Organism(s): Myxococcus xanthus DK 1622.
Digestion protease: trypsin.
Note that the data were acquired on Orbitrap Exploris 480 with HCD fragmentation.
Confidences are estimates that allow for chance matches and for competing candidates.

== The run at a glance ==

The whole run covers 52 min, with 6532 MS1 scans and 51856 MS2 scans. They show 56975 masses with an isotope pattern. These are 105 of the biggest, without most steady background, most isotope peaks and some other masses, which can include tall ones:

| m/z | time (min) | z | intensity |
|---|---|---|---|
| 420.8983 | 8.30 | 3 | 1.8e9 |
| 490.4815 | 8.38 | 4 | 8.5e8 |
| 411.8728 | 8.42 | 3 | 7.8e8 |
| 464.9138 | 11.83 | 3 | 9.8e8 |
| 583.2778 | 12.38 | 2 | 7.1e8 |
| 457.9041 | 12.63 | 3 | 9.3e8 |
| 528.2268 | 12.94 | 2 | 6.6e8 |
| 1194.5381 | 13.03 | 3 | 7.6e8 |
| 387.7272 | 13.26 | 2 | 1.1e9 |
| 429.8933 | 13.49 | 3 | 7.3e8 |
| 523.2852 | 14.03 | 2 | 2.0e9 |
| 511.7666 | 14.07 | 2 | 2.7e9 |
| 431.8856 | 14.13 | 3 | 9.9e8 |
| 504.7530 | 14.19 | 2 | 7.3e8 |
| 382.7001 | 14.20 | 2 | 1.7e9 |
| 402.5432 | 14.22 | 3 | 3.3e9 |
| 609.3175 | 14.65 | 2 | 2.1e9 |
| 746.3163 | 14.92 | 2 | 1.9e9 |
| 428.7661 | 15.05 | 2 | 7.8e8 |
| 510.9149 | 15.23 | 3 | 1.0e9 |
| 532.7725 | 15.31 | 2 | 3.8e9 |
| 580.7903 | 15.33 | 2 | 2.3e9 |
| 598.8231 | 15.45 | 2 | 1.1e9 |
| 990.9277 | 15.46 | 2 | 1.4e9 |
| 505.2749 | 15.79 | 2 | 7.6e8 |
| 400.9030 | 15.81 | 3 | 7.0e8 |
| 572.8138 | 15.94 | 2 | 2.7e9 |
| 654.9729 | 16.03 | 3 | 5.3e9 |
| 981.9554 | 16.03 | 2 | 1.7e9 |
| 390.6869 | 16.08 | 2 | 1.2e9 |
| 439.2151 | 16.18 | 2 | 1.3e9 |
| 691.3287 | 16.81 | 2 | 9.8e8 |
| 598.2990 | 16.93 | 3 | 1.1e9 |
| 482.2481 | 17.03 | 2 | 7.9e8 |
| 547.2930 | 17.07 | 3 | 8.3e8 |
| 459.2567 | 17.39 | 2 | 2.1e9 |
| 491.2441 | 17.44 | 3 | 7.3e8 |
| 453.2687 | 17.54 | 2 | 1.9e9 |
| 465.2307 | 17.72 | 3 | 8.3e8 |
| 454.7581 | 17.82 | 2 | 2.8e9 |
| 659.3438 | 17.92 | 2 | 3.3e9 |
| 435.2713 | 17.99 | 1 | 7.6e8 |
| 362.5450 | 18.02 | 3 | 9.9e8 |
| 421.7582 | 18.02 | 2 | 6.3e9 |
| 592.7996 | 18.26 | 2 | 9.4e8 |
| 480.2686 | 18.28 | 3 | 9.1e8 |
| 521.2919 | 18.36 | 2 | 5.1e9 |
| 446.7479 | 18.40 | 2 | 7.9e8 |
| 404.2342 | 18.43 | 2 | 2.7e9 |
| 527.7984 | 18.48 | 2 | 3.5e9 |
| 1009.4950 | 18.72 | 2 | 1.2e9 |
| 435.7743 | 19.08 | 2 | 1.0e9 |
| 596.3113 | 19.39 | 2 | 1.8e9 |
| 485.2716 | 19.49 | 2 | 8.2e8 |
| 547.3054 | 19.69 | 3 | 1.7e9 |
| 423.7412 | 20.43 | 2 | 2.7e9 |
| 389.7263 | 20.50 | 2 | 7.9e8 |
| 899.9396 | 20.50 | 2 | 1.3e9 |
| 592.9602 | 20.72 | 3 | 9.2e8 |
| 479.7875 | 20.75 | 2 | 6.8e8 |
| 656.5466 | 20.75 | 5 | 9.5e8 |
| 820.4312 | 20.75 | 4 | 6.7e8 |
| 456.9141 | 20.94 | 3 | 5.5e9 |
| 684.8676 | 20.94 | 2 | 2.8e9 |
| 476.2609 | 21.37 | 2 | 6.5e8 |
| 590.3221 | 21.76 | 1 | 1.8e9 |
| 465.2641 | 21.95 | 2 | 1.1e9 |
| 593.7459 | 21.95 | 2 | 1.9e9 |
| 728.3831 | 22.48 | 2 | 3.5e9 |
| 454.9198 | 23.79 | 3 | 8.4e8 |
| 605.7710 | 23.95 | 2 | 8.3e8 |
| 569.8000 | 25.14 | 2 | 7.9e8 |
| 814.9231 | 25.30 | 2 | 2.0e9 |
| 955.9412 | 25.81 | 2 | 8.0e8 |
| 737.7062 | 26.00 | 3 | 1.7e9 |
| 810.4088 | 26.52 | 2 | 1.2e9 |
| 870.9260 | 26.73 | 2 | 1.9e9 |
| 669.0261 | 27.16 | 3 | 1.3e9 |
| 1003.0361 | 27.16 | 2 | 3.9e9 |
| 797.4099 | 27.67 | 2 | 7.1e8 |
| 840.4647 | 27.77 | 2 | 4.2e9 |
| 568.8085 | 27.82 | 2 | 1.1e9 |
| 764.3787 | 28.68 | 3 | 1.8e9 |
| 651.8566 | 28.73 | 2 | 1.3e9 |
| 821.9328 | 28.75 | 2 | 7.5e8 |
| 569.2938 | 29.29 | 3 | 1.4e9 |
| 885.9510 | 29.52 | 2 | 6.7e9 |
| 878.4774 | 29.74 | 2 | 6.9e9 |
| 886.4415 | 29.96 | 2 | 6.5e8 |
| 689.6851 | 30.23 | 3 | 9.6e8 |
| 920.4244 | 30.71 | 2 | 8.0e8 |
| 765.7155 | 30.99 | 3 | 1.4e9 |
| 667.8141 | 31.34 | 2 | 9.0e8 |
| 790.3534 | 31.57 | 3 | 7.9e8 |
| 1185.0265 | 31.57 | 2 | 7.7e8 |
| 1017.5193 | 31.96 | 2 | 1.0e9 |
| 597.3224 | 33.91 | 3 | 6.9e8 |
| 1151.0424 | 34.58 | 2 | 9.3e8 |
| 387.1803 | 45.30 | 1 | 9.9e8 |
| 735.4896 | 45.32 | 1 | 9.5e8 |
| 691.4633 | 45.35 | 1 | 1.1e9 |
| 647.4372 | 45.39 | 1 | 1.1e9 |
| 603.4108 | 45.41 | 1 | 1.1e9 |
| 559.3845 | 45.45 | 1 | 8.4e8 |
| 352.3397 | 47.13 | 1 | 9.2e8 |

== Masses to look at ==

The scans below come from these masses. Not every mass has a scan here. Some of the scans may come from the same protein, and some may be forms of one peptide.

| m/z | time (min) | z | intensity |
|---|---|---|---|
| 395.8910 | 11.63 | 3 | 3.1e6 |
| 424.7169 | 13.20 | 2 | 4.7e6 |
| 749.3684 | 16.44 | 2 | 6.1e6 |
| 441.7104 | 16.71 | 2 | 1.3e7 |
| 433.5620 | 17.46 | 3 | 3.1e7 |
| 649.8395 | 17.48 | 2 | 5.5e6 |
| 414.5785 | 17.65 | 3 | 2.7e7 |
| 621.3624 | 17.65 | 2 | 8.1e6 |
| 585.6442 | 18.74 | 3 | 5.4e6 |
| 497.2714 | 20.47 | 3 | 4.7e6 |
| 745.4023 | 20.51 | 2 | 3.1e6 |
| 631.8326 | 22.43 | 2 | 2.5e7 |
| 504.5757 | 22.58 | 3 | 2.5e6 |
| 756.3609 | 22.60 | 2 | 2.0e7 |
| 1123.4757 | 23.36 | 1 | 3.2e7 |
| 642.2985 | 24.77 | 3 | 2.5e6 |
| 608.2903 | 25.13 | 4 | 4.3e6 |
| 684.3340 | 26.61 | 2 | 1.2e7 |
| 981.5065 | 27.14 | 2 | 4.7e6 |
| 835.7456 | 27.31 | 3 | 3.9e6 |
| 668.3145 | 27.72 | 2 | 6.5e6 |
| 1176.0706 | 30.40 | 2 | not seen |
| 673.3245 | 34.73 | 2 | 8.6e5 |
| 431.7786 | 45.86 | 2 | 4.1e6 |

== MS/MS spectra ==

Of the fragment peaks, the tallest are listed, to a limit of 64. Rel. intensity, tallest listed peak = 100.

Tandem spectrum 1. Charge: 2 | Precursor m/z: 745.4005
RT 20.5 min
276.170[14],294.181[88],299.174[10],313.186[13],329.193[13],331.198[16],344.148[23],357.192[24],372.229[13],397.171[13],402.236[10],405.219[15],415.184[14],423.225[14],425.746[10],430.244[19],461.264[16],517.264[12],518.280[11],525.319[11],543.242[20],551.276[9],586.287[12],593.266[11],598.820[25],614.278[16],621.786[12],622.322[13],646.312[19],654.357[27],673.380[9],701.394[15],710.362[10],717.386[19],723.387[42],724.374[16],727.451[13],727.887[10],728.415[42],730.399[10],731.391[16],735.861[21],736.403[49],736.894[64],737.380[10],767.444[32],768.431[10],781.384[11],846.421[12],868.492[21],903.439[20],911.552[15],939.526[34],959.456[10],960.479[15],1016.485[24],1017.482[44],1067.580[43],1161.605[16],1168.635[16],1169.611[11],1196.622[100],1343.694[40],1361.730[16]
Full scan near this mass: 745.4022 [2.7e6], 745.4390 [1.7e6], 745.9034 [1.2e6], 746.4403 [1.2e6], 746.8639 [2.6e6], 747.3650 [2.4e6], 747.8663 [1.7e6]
Top candidate: ARTPVELTAQEFK (near certain, 99%)
Peak identities: 276.170: y2-H2O, 294.181: y2, 329.193: b3, 405.219: y3-H2O, 423.225: y3, 425.746: b8-H2O++, 461.264: b9-H2O++, 525.319: b5, 551.276: y4, 598.820: b11++, 622.322: y5, 654.357: b6, 736.403: precursor-H2O++, 736.894: precursor-NH3++, 767.444: b7, 868.492: b8, 939.526: b9, 1067.580: b10, 1161.605: y10, 1168.635: a11, 1196.622: b11, 1343.694: b12

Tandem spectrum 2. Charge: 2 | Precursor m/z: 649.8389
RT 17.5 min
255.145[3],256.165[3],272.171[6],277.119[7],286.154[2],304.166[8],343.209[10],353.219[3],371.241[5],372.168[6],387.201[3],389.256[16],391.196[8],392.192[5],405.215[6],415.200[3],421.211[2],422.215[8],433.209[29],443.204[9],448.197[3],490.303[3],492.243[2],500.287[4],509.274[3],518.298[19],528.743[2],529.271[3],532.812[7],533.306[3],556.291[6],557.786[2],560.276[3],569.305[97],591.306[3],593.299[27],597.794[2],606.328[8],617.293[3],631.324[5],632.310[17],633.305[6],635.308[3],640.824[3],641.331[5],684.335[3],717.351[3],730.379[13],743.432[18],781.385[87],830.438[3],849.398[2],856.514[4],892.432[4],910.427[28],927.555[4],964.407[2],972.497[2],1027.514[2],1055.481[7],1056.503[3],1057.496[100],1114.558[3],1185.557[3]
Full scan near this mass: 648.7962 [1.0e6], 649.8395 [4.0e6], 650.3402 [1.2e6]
Top candidate: LKFEPDPEAPR (near certain, 99%)
Peak identities: 255.145: y2-NH3, 272.171: y2, 277.119: internal FE, 343.209: y3, 371.241: b3-H2O, 389.256: b3, 391.196: y7++, 405.215: b7-H2O++, 490.303: a4, 500.287: b4-H2O, 518.298: b4, 569.305: y5, 593.299: y10++, 641.331: precursor-NH3++, 684.335: y6, 730.379: b6, 781.385: y7, 910.427: y8, 1027.514: b9, 1057.496: y9

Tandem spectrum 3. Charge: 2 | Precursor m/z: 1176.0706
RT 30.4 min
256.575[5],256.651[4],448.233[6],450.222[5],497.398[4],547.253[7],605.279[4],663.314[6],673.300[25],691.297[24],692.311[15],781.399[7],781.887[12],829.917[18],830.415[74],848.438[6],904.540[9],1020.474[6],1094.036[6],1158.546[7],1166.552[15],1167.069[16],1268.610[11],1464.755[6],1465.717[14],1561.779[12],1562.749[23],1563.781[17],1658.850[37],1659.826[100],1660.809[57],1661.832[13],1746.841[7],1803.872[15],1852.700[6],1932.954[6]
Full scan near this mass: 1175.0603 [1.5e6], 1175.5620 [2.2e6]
Top candidate: YPSAGAGSPPPVTFGDVSVDMAAR isolated at M+2 (very likely, 90%)
Peak identities: 448.233: y4, 547.253: b6, 663.314: a8, 673.300: b8-H2O, 691.297: b8, 781.399: y15++, 829.917: y16++, 830.415: y8-H2O, 848.438: y8, 1020.474: y10, 1166.552: precursor-NH3++, 1268.610: y12, 1561.779: y15, 1658.850: y16

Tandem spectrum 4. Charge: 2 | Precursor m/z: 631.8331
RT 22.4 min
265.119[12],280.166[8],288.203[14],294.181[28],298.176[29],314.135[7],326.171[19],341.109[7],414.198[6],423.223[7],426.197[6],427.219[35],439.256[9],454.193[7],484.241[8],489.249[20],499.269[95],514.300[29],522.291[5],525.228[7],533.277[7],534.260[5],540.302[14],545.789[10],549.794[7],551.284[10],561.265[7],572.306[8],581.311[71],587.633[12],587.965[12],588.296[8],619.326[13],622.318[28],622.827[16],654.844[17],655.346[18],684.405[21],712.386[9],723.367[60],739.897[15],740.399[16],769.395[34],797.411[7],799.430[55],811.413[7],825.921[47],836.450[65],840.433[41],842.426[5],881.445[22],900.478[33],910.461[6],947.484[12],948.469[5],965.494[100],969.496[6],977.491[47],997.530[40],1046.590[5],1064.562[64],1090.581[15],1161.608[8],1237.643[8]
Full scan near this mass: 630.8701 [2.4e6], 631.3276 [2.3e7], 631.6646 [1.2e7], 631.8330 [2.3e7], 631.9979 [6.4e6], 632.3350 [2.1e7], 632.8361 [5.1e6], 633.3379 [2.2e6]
Relative to scan 1, this peptide measures about 227.13 Da lighter. The peaks in common include scan 1's y2, y3, y4, y5 and y10. Moved by the same mass: that scan's b5 to 298.176 (b3 here), b6 to 427.219 (b4 here), b7 to 540.302 (b5 here), b9 to 712.386 (b7 here), b11 to 969.496 (b9 here).
Top candidate: TPVELTAQEFK (near certain, 99%)
Peak identities: 280.166: b3-H2O, 294.181: y2, 298.176: b3, 326.171: internal PVE, 423.223: y3, 427.219: b4, 439.256: internal PVEL, 522.291: b5-H2O, 533.277: y4-H2O, 534.260: y4-NH3, 540.302: b5, 551.284: y4, 572.306: y10-H2O++, 581.311: y10++, 622.318: y5, 622.827: precursor-H2O++, 712.386: b7, 723.367: y6, 836.450: y7, 947.484: y8-H2O, 948.469: y8-NH3, 965.494: y8, 969.496: b9, 1064.562: y9, 1161.608: y10
Likely interfering peptide: LQGDGLAFIHAGGTLHER, 3+, precursor 631.33. Ions: 414.198: b4, 769.395: y7, 840.433: y8, 977.491: y9, 1090.581: y10, 1237.643: y11

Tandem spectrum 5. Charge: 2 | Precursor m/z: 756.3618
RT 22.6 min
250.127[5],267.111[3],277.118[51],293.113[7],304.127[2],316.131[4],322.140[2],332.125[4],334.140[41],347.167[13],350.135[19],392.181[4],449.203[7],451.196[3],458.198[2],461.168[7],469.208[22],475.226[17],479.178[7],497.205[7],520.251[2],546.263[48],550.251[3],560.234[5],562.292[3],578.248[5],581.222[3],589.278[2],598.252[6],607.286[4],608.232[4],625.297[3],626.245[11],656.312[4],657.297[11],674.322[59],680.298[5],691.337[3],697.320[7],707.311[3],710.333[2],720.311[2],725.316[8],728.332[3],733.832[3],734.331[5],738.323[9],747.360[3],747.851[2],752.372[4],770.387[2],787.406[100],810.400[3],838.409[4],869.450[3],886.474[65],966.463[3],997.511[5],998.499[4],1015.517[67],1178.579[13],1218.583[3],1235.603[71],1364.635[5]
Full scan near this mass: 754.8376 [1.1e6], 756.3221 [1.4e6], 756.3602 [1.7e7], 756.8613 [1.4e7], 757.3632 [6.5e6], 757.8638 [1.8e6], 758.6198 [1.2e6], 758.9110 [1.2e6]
Top candidate: FEGYEVLQAQDGR (near certain, 99%)
Peak identities: 277.118: b2, 293.113: internal YE, 316.131: b3-H2O, 332.125: internal EGY-H2O, 334.140: b3, 347.167: y3, 350.135: internal EGY, 392.181: internal YEV, 449.203: internal GYEV, 458.198: y4-NH3, 469.208: a4, 475.226: y4, 479.178: internal EGYE, 497.205: b4, 546.263: y5, 598.252: a5, 608.232: b5-H2O, 626.245: b5, 656.312: y6-H2O, 657.297: y6-NH3, 674.322: y6, 697.320: a6, 707.311: b6-H2O, 725.316: b6, 747.360: precursor-H2O++, 747.851: precursor-NH3++, 770.387: y7-NH3, 787.406: y7, 869.450: y8-NH3, 886.474: y8, 966.463: b8, 997.511: y9-H2O, 998.499: y9-NH3, 1015.517: y9, 1178.579: y10, 1218.583: y11-NH3, 1235.603: y11, 1364.635: y12

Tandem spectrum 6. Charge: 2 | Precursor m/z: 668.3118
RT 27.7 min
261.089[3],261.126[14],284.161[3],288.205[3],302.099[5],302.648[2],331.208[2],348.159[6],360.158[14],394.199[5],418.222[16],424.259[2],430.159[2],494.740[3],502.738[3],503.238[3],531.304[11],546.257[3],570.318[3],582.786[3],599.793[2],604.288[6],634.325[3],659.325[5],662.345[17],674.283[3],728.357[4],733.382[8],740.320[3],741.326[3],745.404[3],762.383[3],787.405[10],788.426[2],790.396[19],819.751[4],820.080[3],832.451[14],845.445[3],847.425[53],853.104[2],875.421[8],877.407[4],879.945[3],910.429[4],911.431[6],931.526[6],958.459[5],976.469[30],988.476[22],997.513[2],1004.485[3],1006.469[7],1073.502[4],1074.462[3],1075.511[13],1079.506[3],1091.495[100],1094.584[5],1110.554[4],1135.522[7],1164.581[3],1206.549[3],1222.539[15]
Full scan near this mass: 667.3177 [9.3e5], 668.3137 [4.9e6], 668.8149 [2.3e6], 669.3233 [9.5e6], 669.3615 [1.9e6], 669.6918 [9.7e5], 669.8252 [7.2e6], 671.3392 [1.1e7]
Top candidate: LMDEGGAMLWGR (near certain, 99%)
Peak identities: 302.099: internal DEG, 360.158: b3, 418.222: y3, 531.304: y4, 546.257: y10++, 662.345: y5, 674.283: b7, 733.382: y6, 847.425: y8, 958.459: y9-H2O, 976.469: y9, 1074.462: y10-NH3, 1091.495: y10, 1222.539: y11
Likely interfering peptide: M[+15.9949]LSPEDMVELR, 2+, precursor 668.32. Ions: 261.126: b2, 288.205: y2, 348.159: b3, 762.383: y6, 988.476: y8, 1075.511: y9

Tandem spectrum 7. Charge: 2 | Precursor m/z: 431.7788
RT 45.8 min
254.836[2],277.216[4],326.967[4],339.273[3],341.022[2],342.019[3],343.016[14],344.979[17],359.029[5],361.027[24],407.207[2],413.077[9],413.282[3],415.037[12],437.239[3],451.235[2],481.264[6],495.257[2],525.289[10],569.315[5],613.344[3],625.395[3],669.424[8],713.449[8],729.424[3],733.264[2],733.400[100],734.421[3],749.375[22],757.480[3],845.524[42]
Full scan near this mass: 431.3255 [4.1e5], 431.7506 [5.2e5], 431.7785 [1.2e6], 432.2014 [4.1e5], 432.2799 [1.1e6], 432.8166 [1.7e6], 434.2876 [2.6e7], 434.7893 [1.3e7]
Top candidate: no peptide assigned

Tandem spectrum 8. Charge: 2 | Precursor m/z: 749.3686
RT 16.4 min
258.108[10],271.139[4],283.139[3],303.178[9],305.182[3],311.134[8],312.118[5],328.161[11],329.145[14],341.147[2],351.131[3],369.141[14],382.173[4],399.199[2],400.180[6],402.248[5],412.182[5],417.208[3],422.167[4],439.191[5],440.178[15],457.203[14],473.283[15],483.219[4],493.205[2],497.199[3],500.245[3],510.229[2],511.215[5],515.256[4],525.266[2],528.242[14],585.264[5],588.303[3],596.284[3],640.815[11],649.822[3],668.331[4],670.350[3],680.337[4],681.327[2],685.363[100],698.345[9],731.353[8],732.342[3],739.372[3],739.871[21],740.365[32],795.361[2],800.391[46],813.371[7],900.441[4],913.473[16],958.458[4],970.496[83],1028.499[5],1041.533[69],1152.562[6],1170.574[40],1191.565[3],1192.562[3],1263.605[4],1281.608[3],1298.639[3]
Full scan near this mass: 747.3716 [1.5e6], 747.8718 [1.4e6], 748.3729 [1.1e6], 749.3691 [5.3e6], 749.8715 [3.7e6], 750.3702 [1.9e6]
Top candidate: GAAQEAGLDPDAVQR (near certain, 99%)
Peak identities: 258.108: internal QE, 271.139: internal AAQ, 303.178: y2, 311.134: b4-NH3, 328.161: b4, 329.145: internal AQE, 400.180: internal AAQE, 402.248: y3, 439.191: b5-H2O, 440.178: b5-NH3, 457.203: b5, 473.283: y4, 500.245: a6, 510.229: b6-H2O, 511.215: b6-NH3, 528.242: b6, 585.264: b7, 640.815: y12-H2O++, 649.822: y12++, 668.331: y6-NH3, 670.350: a8, 680.337: b8-H2O, 681.327: b8-NH3, 685.363: y6, 698.345: b8, 740.365: precursor-H2O++, 795.361: b9-H2O, 800.391: y7, 813.371: b9, 913.473: y8, 970.496: y9, 1041.533: y10, 1152.562: y11-H2O, 1170.574: y11, 1281.608: y12-NH3, 1298.639: y12

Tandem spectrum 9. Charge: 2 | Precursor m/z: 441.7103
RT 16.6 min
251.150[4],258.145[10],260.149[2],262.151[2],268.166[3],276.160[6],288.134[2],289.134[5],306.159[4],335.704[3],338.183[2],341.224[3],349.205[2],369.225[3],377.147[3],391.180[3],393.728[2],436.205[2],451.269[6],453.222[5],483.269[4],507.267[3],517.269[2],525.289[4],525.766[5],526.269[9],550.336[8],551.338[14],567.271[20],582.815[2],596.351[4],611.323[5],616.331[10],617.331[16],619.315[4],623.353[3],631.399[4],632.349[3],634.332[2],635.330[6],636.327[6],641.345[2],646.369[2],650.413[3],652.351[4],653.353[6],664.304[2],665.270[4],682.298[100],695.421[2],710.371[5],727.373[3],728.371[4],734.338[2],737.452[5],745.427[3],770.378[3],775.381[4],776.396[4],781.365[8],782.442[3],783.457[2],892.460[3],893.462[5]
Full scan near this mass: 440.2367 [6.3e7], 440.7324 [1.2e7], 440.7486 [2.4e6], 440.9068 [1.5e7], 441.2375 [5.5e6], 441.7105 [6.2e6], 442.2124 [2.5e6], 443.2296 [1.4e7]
Top candidate: TVDNFMR (near certain, 99%)
Peak identities: 289.134: y2-NH3, 306.159: y2, 377.147: internal DNF, 436.205: y3-NH3, 567.271: y4, 665.270: y5-NH3, 682.298: y5, 781.365: y6

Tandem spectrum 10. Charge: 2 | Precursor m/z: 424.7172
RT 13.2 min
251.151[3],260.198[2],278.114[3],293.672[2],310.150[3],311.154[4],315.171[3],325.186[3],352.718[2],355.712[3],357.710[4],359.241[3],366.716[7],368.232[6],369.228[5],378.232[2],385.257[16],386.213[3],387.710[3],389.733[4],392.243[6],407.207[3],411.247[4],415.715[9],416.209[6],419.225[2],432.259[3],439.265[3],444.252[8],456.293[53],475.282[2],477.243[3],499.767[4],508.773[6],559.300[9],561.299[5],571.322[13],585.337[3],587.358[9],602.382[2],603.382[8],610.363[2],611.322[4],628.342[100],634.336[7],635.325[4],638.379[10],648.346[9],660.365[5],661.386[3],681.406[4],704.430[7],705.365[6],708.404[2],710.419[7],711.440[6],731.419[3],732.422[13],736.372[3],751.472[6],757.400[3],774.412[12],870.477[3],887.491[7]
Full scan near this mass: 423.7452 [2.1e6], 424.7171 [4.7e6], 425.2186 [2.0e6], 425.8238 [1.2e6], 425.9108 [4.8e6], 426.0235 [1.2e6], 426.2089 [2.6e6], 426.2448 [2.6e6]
Top candidate: GYGDAPIR (near certain, 99%)
Peak identities: 278.114: b3, 368.232: y3-NH3, 385.257: y3, 415.715: precursor-H2O++, 416.209: precursor-NH3++, 439.265: y4-NH3, 456.293: y4, 571.322: y5, 611.322: y6-NH3, 628.342: y6

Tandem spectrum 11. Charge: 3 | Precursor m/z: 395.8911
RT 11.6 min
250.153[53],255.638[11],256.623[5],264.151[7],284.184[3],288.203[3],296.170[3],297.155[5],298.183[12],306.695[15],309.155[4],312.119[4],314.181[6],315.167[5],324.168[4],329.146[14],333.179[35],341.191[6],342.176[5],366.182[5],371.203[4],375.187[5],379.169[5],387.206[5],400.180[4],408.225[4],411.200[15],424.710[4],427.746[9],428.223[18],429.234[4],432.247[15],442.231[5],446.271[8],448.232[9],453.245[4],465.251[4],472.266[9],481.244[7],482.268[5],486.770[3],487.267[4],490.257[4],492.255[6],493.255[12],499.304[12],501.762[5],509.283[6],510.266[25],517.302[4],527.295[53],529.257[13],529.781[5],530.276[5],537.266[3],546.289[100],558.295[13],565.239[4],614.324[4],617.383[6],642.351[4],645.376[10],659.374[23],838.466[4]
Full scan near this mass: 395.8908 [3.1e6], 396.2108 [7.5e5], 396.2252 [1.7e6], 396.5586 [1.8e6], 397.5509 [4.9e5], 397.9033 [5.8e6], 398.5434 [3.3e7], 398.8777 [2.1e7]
Top candidate: GKQNVINVDAK (near certain, 99%)
Peak identities: 255.638: b5-NH3++, 264.151: b5++, 296.170: b3-H2O, 297.155: b3-NH3, 314.181: b3, 315.167: y3-H2O, 329.146: internal NVD, 333.179: y3, 342.176: internal QNV, 371.203: internal KQN, 411.200: b4-NH3, 427.746: y8-H2O++, 428.223: b4, 432.247: y4, 442.231: internal INVD, 509.283: b5-H2O, 510.266: b5-NH3, 527.295: b5, 546.289: y5, 642.351: y6-NH3, 659.374: y6

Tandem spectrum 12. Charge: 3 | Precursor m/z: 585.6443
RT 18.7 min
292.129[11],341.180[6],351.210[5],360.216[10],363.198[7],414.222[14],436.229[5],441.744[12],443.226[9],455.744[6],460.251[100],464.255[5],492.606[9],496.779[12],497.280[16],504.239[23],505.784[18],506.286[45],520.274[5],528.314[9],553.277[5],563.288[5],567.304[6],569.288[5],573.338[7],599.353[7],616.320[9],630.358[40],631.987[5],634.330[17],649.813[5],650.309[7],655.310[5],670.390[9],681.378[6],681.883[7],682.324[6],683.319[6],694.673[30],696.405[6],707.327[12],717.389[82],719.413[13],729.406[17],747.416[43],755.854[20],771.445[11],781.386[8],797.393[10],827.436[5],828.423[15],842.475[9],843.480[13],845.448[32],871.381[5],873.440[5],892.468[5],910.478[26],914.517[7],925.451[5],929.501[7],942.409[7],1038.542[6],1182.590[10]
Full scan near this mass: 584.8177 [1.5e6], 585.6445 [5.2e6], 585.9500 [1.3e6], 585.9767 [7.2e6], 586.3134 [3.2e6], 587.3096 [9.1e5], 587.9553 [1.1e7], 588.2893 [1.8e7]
Top candidate: IAGHGPTLYQSGLPSTR (near certain, 99%)
Peak identities: 292.129: internal YQ, 363.198: y3, 414.222: y8-H2O++, 436.229: b5, 443.226: y4-NH3, 455.744: b9++, 460.251: y4, 563.288: b11++, 573.338: y5, 616.320: b7-H2O, 630.358: y6, 634.330: b7, 717.389: y7, 729.406: b8-H2O, 747.416: b8, 827.436: y8-H2O, 828.423: y8-NH3, 845.448: y8, 892.468: b9-H2O, 910.478: b9, 1038.542: b10, 1182.590: b12

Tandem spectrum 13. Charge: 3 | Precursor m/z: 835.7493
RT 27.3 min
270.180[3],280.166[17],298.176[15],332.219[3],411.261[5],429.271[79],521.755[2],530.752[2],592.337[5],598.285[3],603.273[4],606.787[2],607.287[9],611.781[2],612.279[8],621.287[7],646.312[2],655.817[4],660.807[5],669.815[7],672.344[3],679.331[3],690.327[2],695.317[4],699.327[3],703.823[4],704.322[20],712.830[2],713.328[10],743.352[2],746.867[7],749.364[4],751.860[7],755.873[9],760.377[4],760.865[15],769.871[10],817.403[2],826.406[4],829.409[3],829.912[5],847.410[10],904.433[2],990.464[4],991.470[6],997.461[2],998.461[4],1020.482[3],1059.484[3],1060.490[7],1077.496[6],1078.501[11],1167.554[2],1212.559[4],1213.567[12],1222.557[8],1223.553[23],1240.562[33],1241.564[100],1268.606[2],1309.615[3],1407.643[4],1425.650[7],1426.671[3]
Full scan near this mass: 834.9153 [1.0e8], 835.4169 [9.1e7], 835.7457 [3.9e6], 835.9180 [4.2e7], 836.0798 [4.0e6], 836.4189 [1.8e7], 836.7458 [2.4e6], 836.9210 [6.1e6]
Top candidate: RYPSAGAGSPPPVTFGDVSVDMAAR (very likely, 90%)
Peak identities: 743.352: b8-NH3, 749.364: y7, 760.377: b8, 829.409: b17++, 829.912: y16++, 847.410: b9, 1020.482: y10, 1167.554: y11, 1268.606: y12

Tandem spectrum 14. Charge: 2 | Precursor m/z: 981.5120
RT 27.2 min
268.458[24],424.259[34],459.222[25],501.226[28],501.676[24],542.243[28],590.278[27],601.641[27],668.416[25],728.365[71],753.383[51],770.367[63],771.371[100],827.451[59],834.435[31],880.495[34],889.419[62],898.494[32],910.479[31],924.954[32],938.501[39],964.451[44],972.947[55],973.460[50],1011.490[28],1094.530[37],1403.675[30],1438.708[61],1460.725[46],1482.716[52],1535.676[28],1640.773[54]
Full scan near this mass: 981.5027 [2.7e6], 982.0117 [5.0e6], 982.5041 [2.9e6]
Top candidate: no peptide assigned

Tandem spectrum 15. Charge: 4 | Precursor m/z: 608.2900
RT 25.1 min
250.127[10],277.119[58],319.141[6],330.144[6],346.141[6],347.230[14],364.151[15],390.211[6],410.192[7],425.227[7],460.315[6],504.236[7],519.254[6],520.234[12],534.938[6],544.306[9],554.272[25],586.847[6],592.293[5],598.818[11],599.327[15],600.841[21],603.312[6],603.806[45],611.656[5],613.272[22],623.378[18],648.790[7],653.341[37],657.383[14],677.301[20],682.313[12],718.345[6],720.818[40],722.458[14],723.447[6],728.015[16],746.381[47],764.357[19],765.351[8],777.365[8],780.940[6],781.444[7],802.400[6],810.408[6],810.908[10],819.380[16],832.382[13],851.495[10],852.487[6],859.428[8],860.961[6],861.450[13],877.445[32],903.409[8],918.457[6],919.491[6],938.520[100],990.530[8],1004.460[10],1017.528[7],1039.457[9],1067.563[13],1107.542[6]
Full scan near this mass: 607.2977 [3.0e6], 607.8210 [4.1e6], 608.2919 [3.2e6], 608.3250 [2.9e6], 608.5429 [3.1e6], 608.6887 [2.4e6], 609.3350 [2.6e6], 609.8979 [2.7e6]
Top candidate: TFTREELLSGAWGYHYEGSAR (near certain, 99%)
Peak identities: 390.211: y4, 410.192: y7++, 519.254: y5, 520.234: y9++, 603.312: b11++, 613.272: y10++, 648.790: y11++, 677.301: y12++, 682.313: y6, 720.818: y13++, 728.015: y19+++, 764.357: b6, 777.365: y14++, 819.380: y7, 859.428: b7-H2O, 877.445: b7, 990.530: b8, 1039.457: y9
Likely interfering peptide: FESEVYILSK, 2+, precursor 607.82. Ions: 277.119: b2, 347.230: y3, 364.151: b3, 460.315: y4, 623.378: y5, 938.520: y8, 1067.563: y9

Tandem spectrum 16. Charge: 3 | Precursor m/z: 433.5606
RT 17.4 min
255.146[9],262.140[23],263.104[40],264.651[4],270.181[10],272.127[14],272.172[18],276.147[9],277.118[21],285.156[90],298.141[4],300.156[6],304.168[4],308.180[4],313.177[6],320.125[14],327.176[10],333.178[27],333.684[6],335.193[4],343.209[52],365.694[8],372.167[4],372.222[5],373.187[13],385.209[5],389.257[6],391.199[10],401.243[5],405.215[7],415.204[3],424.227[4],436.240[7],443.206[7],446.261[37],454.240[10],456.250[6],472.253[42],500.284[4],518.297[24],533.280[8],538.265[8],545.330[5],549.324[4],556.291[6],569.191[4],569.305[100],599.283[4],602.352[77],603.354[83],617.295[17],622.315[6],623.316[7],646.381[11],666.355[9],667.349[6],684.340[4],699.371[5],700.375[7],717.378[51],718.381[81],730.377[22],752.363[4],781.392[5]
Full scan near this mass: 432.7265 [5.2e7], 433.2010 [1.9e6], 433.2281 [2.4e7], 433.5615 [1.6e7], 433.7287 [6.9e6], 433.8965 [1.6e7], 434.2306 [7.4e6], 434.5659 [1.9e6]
The same neutral mass as scan 2, at another charge and at about the same time. Shared peaks include scan 2's b4, b6, y2, y3, y5, y6, y7 and y7++.
Top candidate: LKFEPDPEAPR (very likely, 90%)
Peak identities: 255.146: y2-NH3, 272.172: y2, 276.147: y5-H2O++, 285.156: y5++, 298.141: internal PEA, 308.180: b5++, 343.209: y3, 365.694: b6++, 372.222: b3-NH3, 389.257: b3, 391.199: y7++, 405.215: b7-H2O++, 454.240: y4-H2O, 472.253: y4, 500.284: b4-H2O, 518.297: b4, 569.305: y5, 684.340: y6, 730.377: b6, 781.392: y7

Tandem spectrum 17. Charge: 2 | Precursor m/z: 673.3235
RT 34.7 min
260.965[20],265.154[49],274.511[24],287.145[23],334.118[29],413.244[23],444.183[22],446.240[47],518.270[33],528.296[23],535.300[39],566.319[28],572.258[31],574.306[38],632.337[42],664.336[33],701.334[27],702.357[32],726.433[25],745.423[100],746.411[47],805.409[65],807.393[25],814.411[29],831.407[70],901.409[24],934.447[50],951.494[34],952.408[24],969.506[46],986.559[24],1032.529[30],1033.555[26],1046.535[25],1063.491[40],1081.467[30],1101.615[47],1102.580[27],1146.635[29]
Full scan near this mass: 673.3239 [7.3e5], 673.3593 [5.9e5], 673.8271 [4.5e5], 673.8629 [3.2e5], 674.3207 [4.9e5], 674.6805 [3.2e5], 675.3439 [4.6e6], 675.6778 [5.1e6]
Top candidate: FGLQGAQEYSVF (very likely, 85%)
Peak identities: 265.154: y2, 446.240: b4, 574.306: b6, 702.357: b7, 831.407: b8, 1063.491: b10-H2O

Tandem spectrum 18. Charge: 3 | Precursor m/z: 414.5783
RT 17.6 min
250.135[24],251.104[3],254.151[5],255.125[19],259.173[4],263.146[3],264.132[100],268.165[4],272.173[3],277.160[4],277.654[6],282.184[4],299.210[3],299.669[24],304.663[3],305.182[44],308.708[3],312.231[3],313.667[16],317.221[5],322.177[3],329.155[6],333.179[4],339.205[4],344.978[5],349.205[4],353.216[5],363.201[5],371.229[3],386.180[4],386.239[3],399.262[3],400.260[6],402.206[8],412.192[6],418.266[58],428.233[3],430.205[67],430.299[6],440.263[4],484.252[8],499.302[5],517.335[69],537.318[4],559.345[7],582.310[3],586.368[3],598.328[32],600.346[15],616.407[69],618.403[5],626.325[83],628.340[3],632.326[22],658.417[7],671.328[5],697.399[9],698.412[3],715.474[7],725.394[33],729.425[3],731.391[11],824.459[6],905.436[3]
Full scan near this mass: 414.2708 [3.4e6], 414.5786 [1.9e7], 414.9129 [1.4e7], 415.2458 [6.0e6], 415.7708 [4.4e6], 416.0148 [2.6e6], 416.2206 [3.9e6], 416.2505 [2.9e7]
Top candidate: GRDTPVVVLSAK (near certain, 99%)
Peak identities: 255.125: b5-H2O++, 259.173: y5++, 264.132: b5++, 304.663: b6-H2O++, 305.182: y3, 308.708: y6++, 312.231: internal VVL, 313.667: b6++, 329.155: b3, 363.201: b7++, 371.229: internal VLSA, 399.262: internal VVLS, 400.260: y4-H2O, 412.192: b4-H2O, 418.266: y4, 430.205: b4, 517.335: y5, 598.328: a6, 616.407: y6, 626.325: b6, 697.399: a7, 715.474: y7, 725.394: b7, 824.459: b8

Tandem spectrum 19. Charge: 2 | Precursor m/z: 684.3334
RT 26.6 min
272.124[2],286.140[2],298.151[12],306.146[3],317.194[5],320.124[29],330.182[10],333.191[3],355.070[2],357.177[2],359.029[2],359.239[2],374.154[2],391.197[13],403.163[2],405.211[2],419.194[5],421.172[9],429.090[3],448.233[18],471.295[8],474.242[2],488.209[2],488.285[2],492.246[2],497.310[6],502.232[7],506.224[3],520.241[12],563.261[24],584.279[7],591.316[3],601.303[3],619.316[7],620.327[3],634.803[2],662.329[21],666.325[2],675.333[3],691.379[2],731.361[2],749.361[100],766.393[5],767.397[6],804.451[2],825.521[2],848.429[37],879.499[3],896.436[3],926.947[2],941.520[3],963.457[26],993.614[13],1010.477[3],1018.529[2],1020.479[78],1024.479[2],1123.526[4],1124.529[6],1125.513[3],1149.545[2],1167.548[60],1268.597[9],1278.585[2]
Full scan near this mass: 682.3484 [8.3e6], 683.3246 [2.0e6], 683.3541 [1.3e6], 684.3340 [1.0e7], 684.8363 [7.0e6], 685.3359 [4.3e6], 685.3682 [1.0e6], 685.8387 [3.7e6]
Relative to scan 13, the neutral mass is about 1137.57 Da lighter. Shared peaks include scan 13's y7, y10, y11 and y12.
Top candidate: VTFGDVSVDMAAR (near certain, 99%)
Peak identities: 272.124: internal GDV, 306.146: internal TFG, 317.194: y3, 320.124: internal FGD, 330.182: b3-H2O, 405.211: b4, 419.194: internal FGDV, 421.172: internal TFGD, 448.233: y4, 492.246: a5, 502.232: b5-H2O, 520.241: b5, 563.261: y5, 584.279: y11++, 591.316: a6, 601.303: b6-H2O, 619.316: b6, 634.803: y12++, 662.329: y6, 675.333: precursor-H2O++, 749.361: y7, 848.429: y8, 963.457: y9, 1020.479: y10, 1149.545: y11-H2O, 1167.548: y11, 1268.597: y12

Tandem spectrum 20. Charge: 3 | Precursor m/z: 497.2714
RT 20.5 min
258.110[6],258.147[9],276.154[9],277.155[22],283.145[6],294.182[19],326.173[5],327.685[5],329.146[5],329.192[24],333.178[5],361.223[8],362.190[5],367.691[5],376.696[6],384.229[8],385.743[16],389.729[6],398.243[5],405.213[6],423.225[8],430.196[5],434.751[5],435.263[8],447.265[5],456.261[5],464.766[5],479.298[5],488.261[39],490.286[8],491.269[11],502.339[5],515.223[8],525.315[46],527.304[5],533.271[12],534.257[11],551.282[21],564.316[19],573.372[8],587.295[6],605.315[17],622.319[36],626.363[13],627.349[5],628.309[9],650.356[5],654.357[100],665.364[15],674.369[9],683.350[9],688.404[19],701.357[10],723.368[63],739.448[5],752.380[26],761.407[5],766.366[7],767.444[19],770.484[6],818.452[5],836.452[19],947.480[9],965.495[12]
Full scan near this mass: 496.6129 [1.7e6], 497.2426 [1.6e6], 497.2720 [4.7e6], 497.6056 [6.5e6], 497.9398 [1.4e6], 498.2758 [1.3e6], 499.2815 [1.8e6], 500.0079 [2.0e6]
The same neutral mass as scan 1, in a different charge state and at about the same time. The peaks in common include scan 1's b3, b5, b6, b7, y2, y3, y4 and y5.
Top candidate: ARTPVELTAQEFK (near certain, 99%)
Peak identities: 258.110: internal QE, 277.155: y2-NH3, 294.182: y2, 326.173: internal PVE, 327.685: b6++, 329.146: internal AQE, 329.192: b3, 362.190: y6++, 384.229: b7++, 405.213: y3-H2O, 423.225: y3, 430.196: internal TAQE, 434.751: b8++, 491.269: precursor-H2O+++, 525.315: b5, 533.271: y4-H2O, 534.257: y4-NH3, 551.282: y4, 622.319: y5, 626.363: a6, 654.357: b6, 723.368: y6, 739.448: a7, 767.444: b7, 818.452: y7-H2O, 836.452: y7, 947.480: y8-H2O, 965.495: y8
Likely interfering peptide: RAEVASSVDATLLR, 3+, precursor 496.61. Ions: 502.339: y4, 573.372: y5, 688.404: y6, 701.357: b7

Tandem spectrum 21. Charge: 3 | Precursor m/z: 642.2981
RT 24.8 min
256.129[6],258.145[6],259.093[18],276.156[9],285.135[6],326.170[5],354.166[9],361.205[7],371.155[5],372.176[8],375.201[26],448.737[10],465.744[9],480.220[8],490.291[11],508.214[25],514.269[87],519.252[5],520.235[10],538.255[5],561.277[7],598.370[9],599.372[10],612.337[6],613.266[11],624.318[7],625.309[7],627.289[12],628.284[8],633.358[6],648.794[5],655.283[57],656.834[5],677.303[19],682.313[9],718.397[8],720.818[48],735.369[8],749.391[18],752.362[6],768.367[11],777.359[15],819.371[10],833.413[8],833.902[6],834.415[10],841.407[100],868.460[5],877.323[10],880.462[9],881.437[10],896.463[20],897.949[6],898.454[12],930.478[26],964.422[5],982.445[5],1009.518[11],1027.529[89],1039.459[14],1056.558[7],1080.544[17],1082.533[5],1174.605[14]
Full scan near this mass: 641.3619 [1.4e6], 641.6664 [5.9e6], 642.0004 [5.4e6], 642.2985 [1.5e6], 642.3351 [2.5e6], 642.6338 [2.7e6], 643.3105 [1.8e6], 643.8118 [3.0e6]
Relative to scan 15, the neutral mass is about 505.26 Da lighter. Recurring here: that scan's y7, y9, y9++, y10++, y11++, y12++, y13++ and y14++. Shifted by that mass: scan 15's b6 to 259.093 (b2 here).
Top candidate: EELLSGAWGYHYEGSAR (near certain, 99%)
Peak identities: 258.145: internal LSG, 259.093: b2, 354.166: b3-H2O, 372.176: b3, 519.252: y5, 520.235: y9++, 613.266: y10++, 648.794: y11++, 677.303: y12++, 682.313: y6, 720.818: y13++, 777.359: y14++, 819.371: y7, 833.902: y15++, 964.422: y8-H2O, 982.445: y8, 1039.459: y9
Likely interfering peptide: KIPDSAHFPPDIDTLEK, 3+, precursor 641.67. Ions: 276.156: y2, 490.291: y4, 612.337: b6, 718.397: y6, 749.391: b7, 896.463: b8, 930.478: y8, 1027.529: y9, 1174.605: y10

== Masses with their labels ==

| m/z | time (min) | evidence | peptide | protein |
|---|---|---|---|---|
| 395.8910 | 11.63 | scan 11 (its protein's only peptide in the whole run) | GKQNVINVDAK | mbhA (rests on one peptide) |
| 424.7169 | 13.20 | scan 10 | GYGDAPIR | YdhG-like domain-containing protein (Q1DBN7) |
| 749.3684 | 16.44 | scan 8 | GAAQEAGLDPDAVQR | Thioredoxin domain protein (Q1CY02) |
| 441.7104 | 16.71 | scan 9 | TVDNFMR | DNA-binding response regulator (Q1DCL7) |
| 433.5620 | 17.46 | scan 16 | LKFEPDPEAPR | DNA-binding response regulator (Q1DCL7) |
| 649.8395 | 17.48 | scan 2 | LKFEPDPEAPR | DNA-binding response regulator (Q1DCL7) |
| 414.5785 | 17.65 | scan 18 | GRDTPVVVLSAK | DNA-binding response regulator (Q1DCL7) |
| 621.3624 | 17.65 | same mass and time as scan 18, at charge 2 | GRDTPVVVLSAK | DNA-binding response regulator (Q1DCL7) |
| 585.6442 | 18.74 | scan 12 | IAGHGPTLYQSGLPSTR | RibD domain protein (Q1DBF7) |
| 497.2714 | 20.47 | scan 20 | ARTPVELTAQEFK | DNA-binding response regulator (Q1DCL7) |
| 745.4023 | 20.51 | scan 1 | ARTPVELTAQEFK | DNA-binding response regulator (Q1DCL7) |
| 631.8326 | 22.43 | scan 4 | TPVELTAQEFK | DNA-binding response regulator (Q1DCL7) |
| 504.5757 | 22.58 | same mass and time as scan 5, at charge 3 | FEGYEVLQAQDGR | DNA-binding response regulator (Q1DCL7) |
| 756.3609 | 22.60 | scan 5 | FEGYEVLQAQDGR | DNA-binding response regulator (Q1DCL7) |
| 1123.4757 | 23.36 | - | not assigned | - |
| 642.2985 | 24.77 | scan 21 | EELLSGAWGYHYEGSAR | DNA-binding response regulator (Q1DCL7) |
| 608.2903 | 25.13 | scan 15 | TFTREELLSGAWGYHYEGSAR | DNA-binding response regulator (Q1DCL7) |
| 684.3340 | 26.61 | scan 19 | VTFGDVSVDMAAR | DNA-binding response regulator (Q1DCL7) |
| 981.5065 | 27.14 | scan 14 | not assigned | - |
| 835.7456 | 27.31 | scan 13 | RYPSAGAGSPPPVTFGDVSVDMAAR | DNA-binding response regulator (Q1DCL7) |
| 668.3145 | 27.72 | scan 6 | LMDEGGAMLWGR | RibD domain protein (Q1DBF7) |
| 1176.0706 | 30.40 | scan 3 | YPSAGAGSPPPVTFGDVSVDMAAR isolated at M+2 | DNA-binding response regulator (Q1DCL7) |
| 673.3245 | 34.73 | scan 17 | FGLQGAQEYSVF | Thioredoxin domain protein (Q1CY02) |
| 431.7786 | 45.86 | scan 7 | not assigned | - |

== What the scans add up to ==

- Scans 1, 2, 3, 4, 5, 9, 13, 15, 16, 18, 19, 20 and 21: 11 peptides of DNA-binding response regulator (MXAN_1349, Q1DCL7). These scans cover residues 27-39, 75-86, 124-148, 153-165, 177-204 and 208-218 of its 232 residues.
- Scans 6 and 12: 2 peptides of RibD domain protein (MXAN_1766, Q1DBF7). These scans cover residues 34-45 and 146-162 of its 185 residues.
- Scans 8 and 17: 2 peptides of Thioredoxin domain protein (MXAN_6602, Q1CY02). These scans cover residues 143-157 and 192-203 of its 218 residues.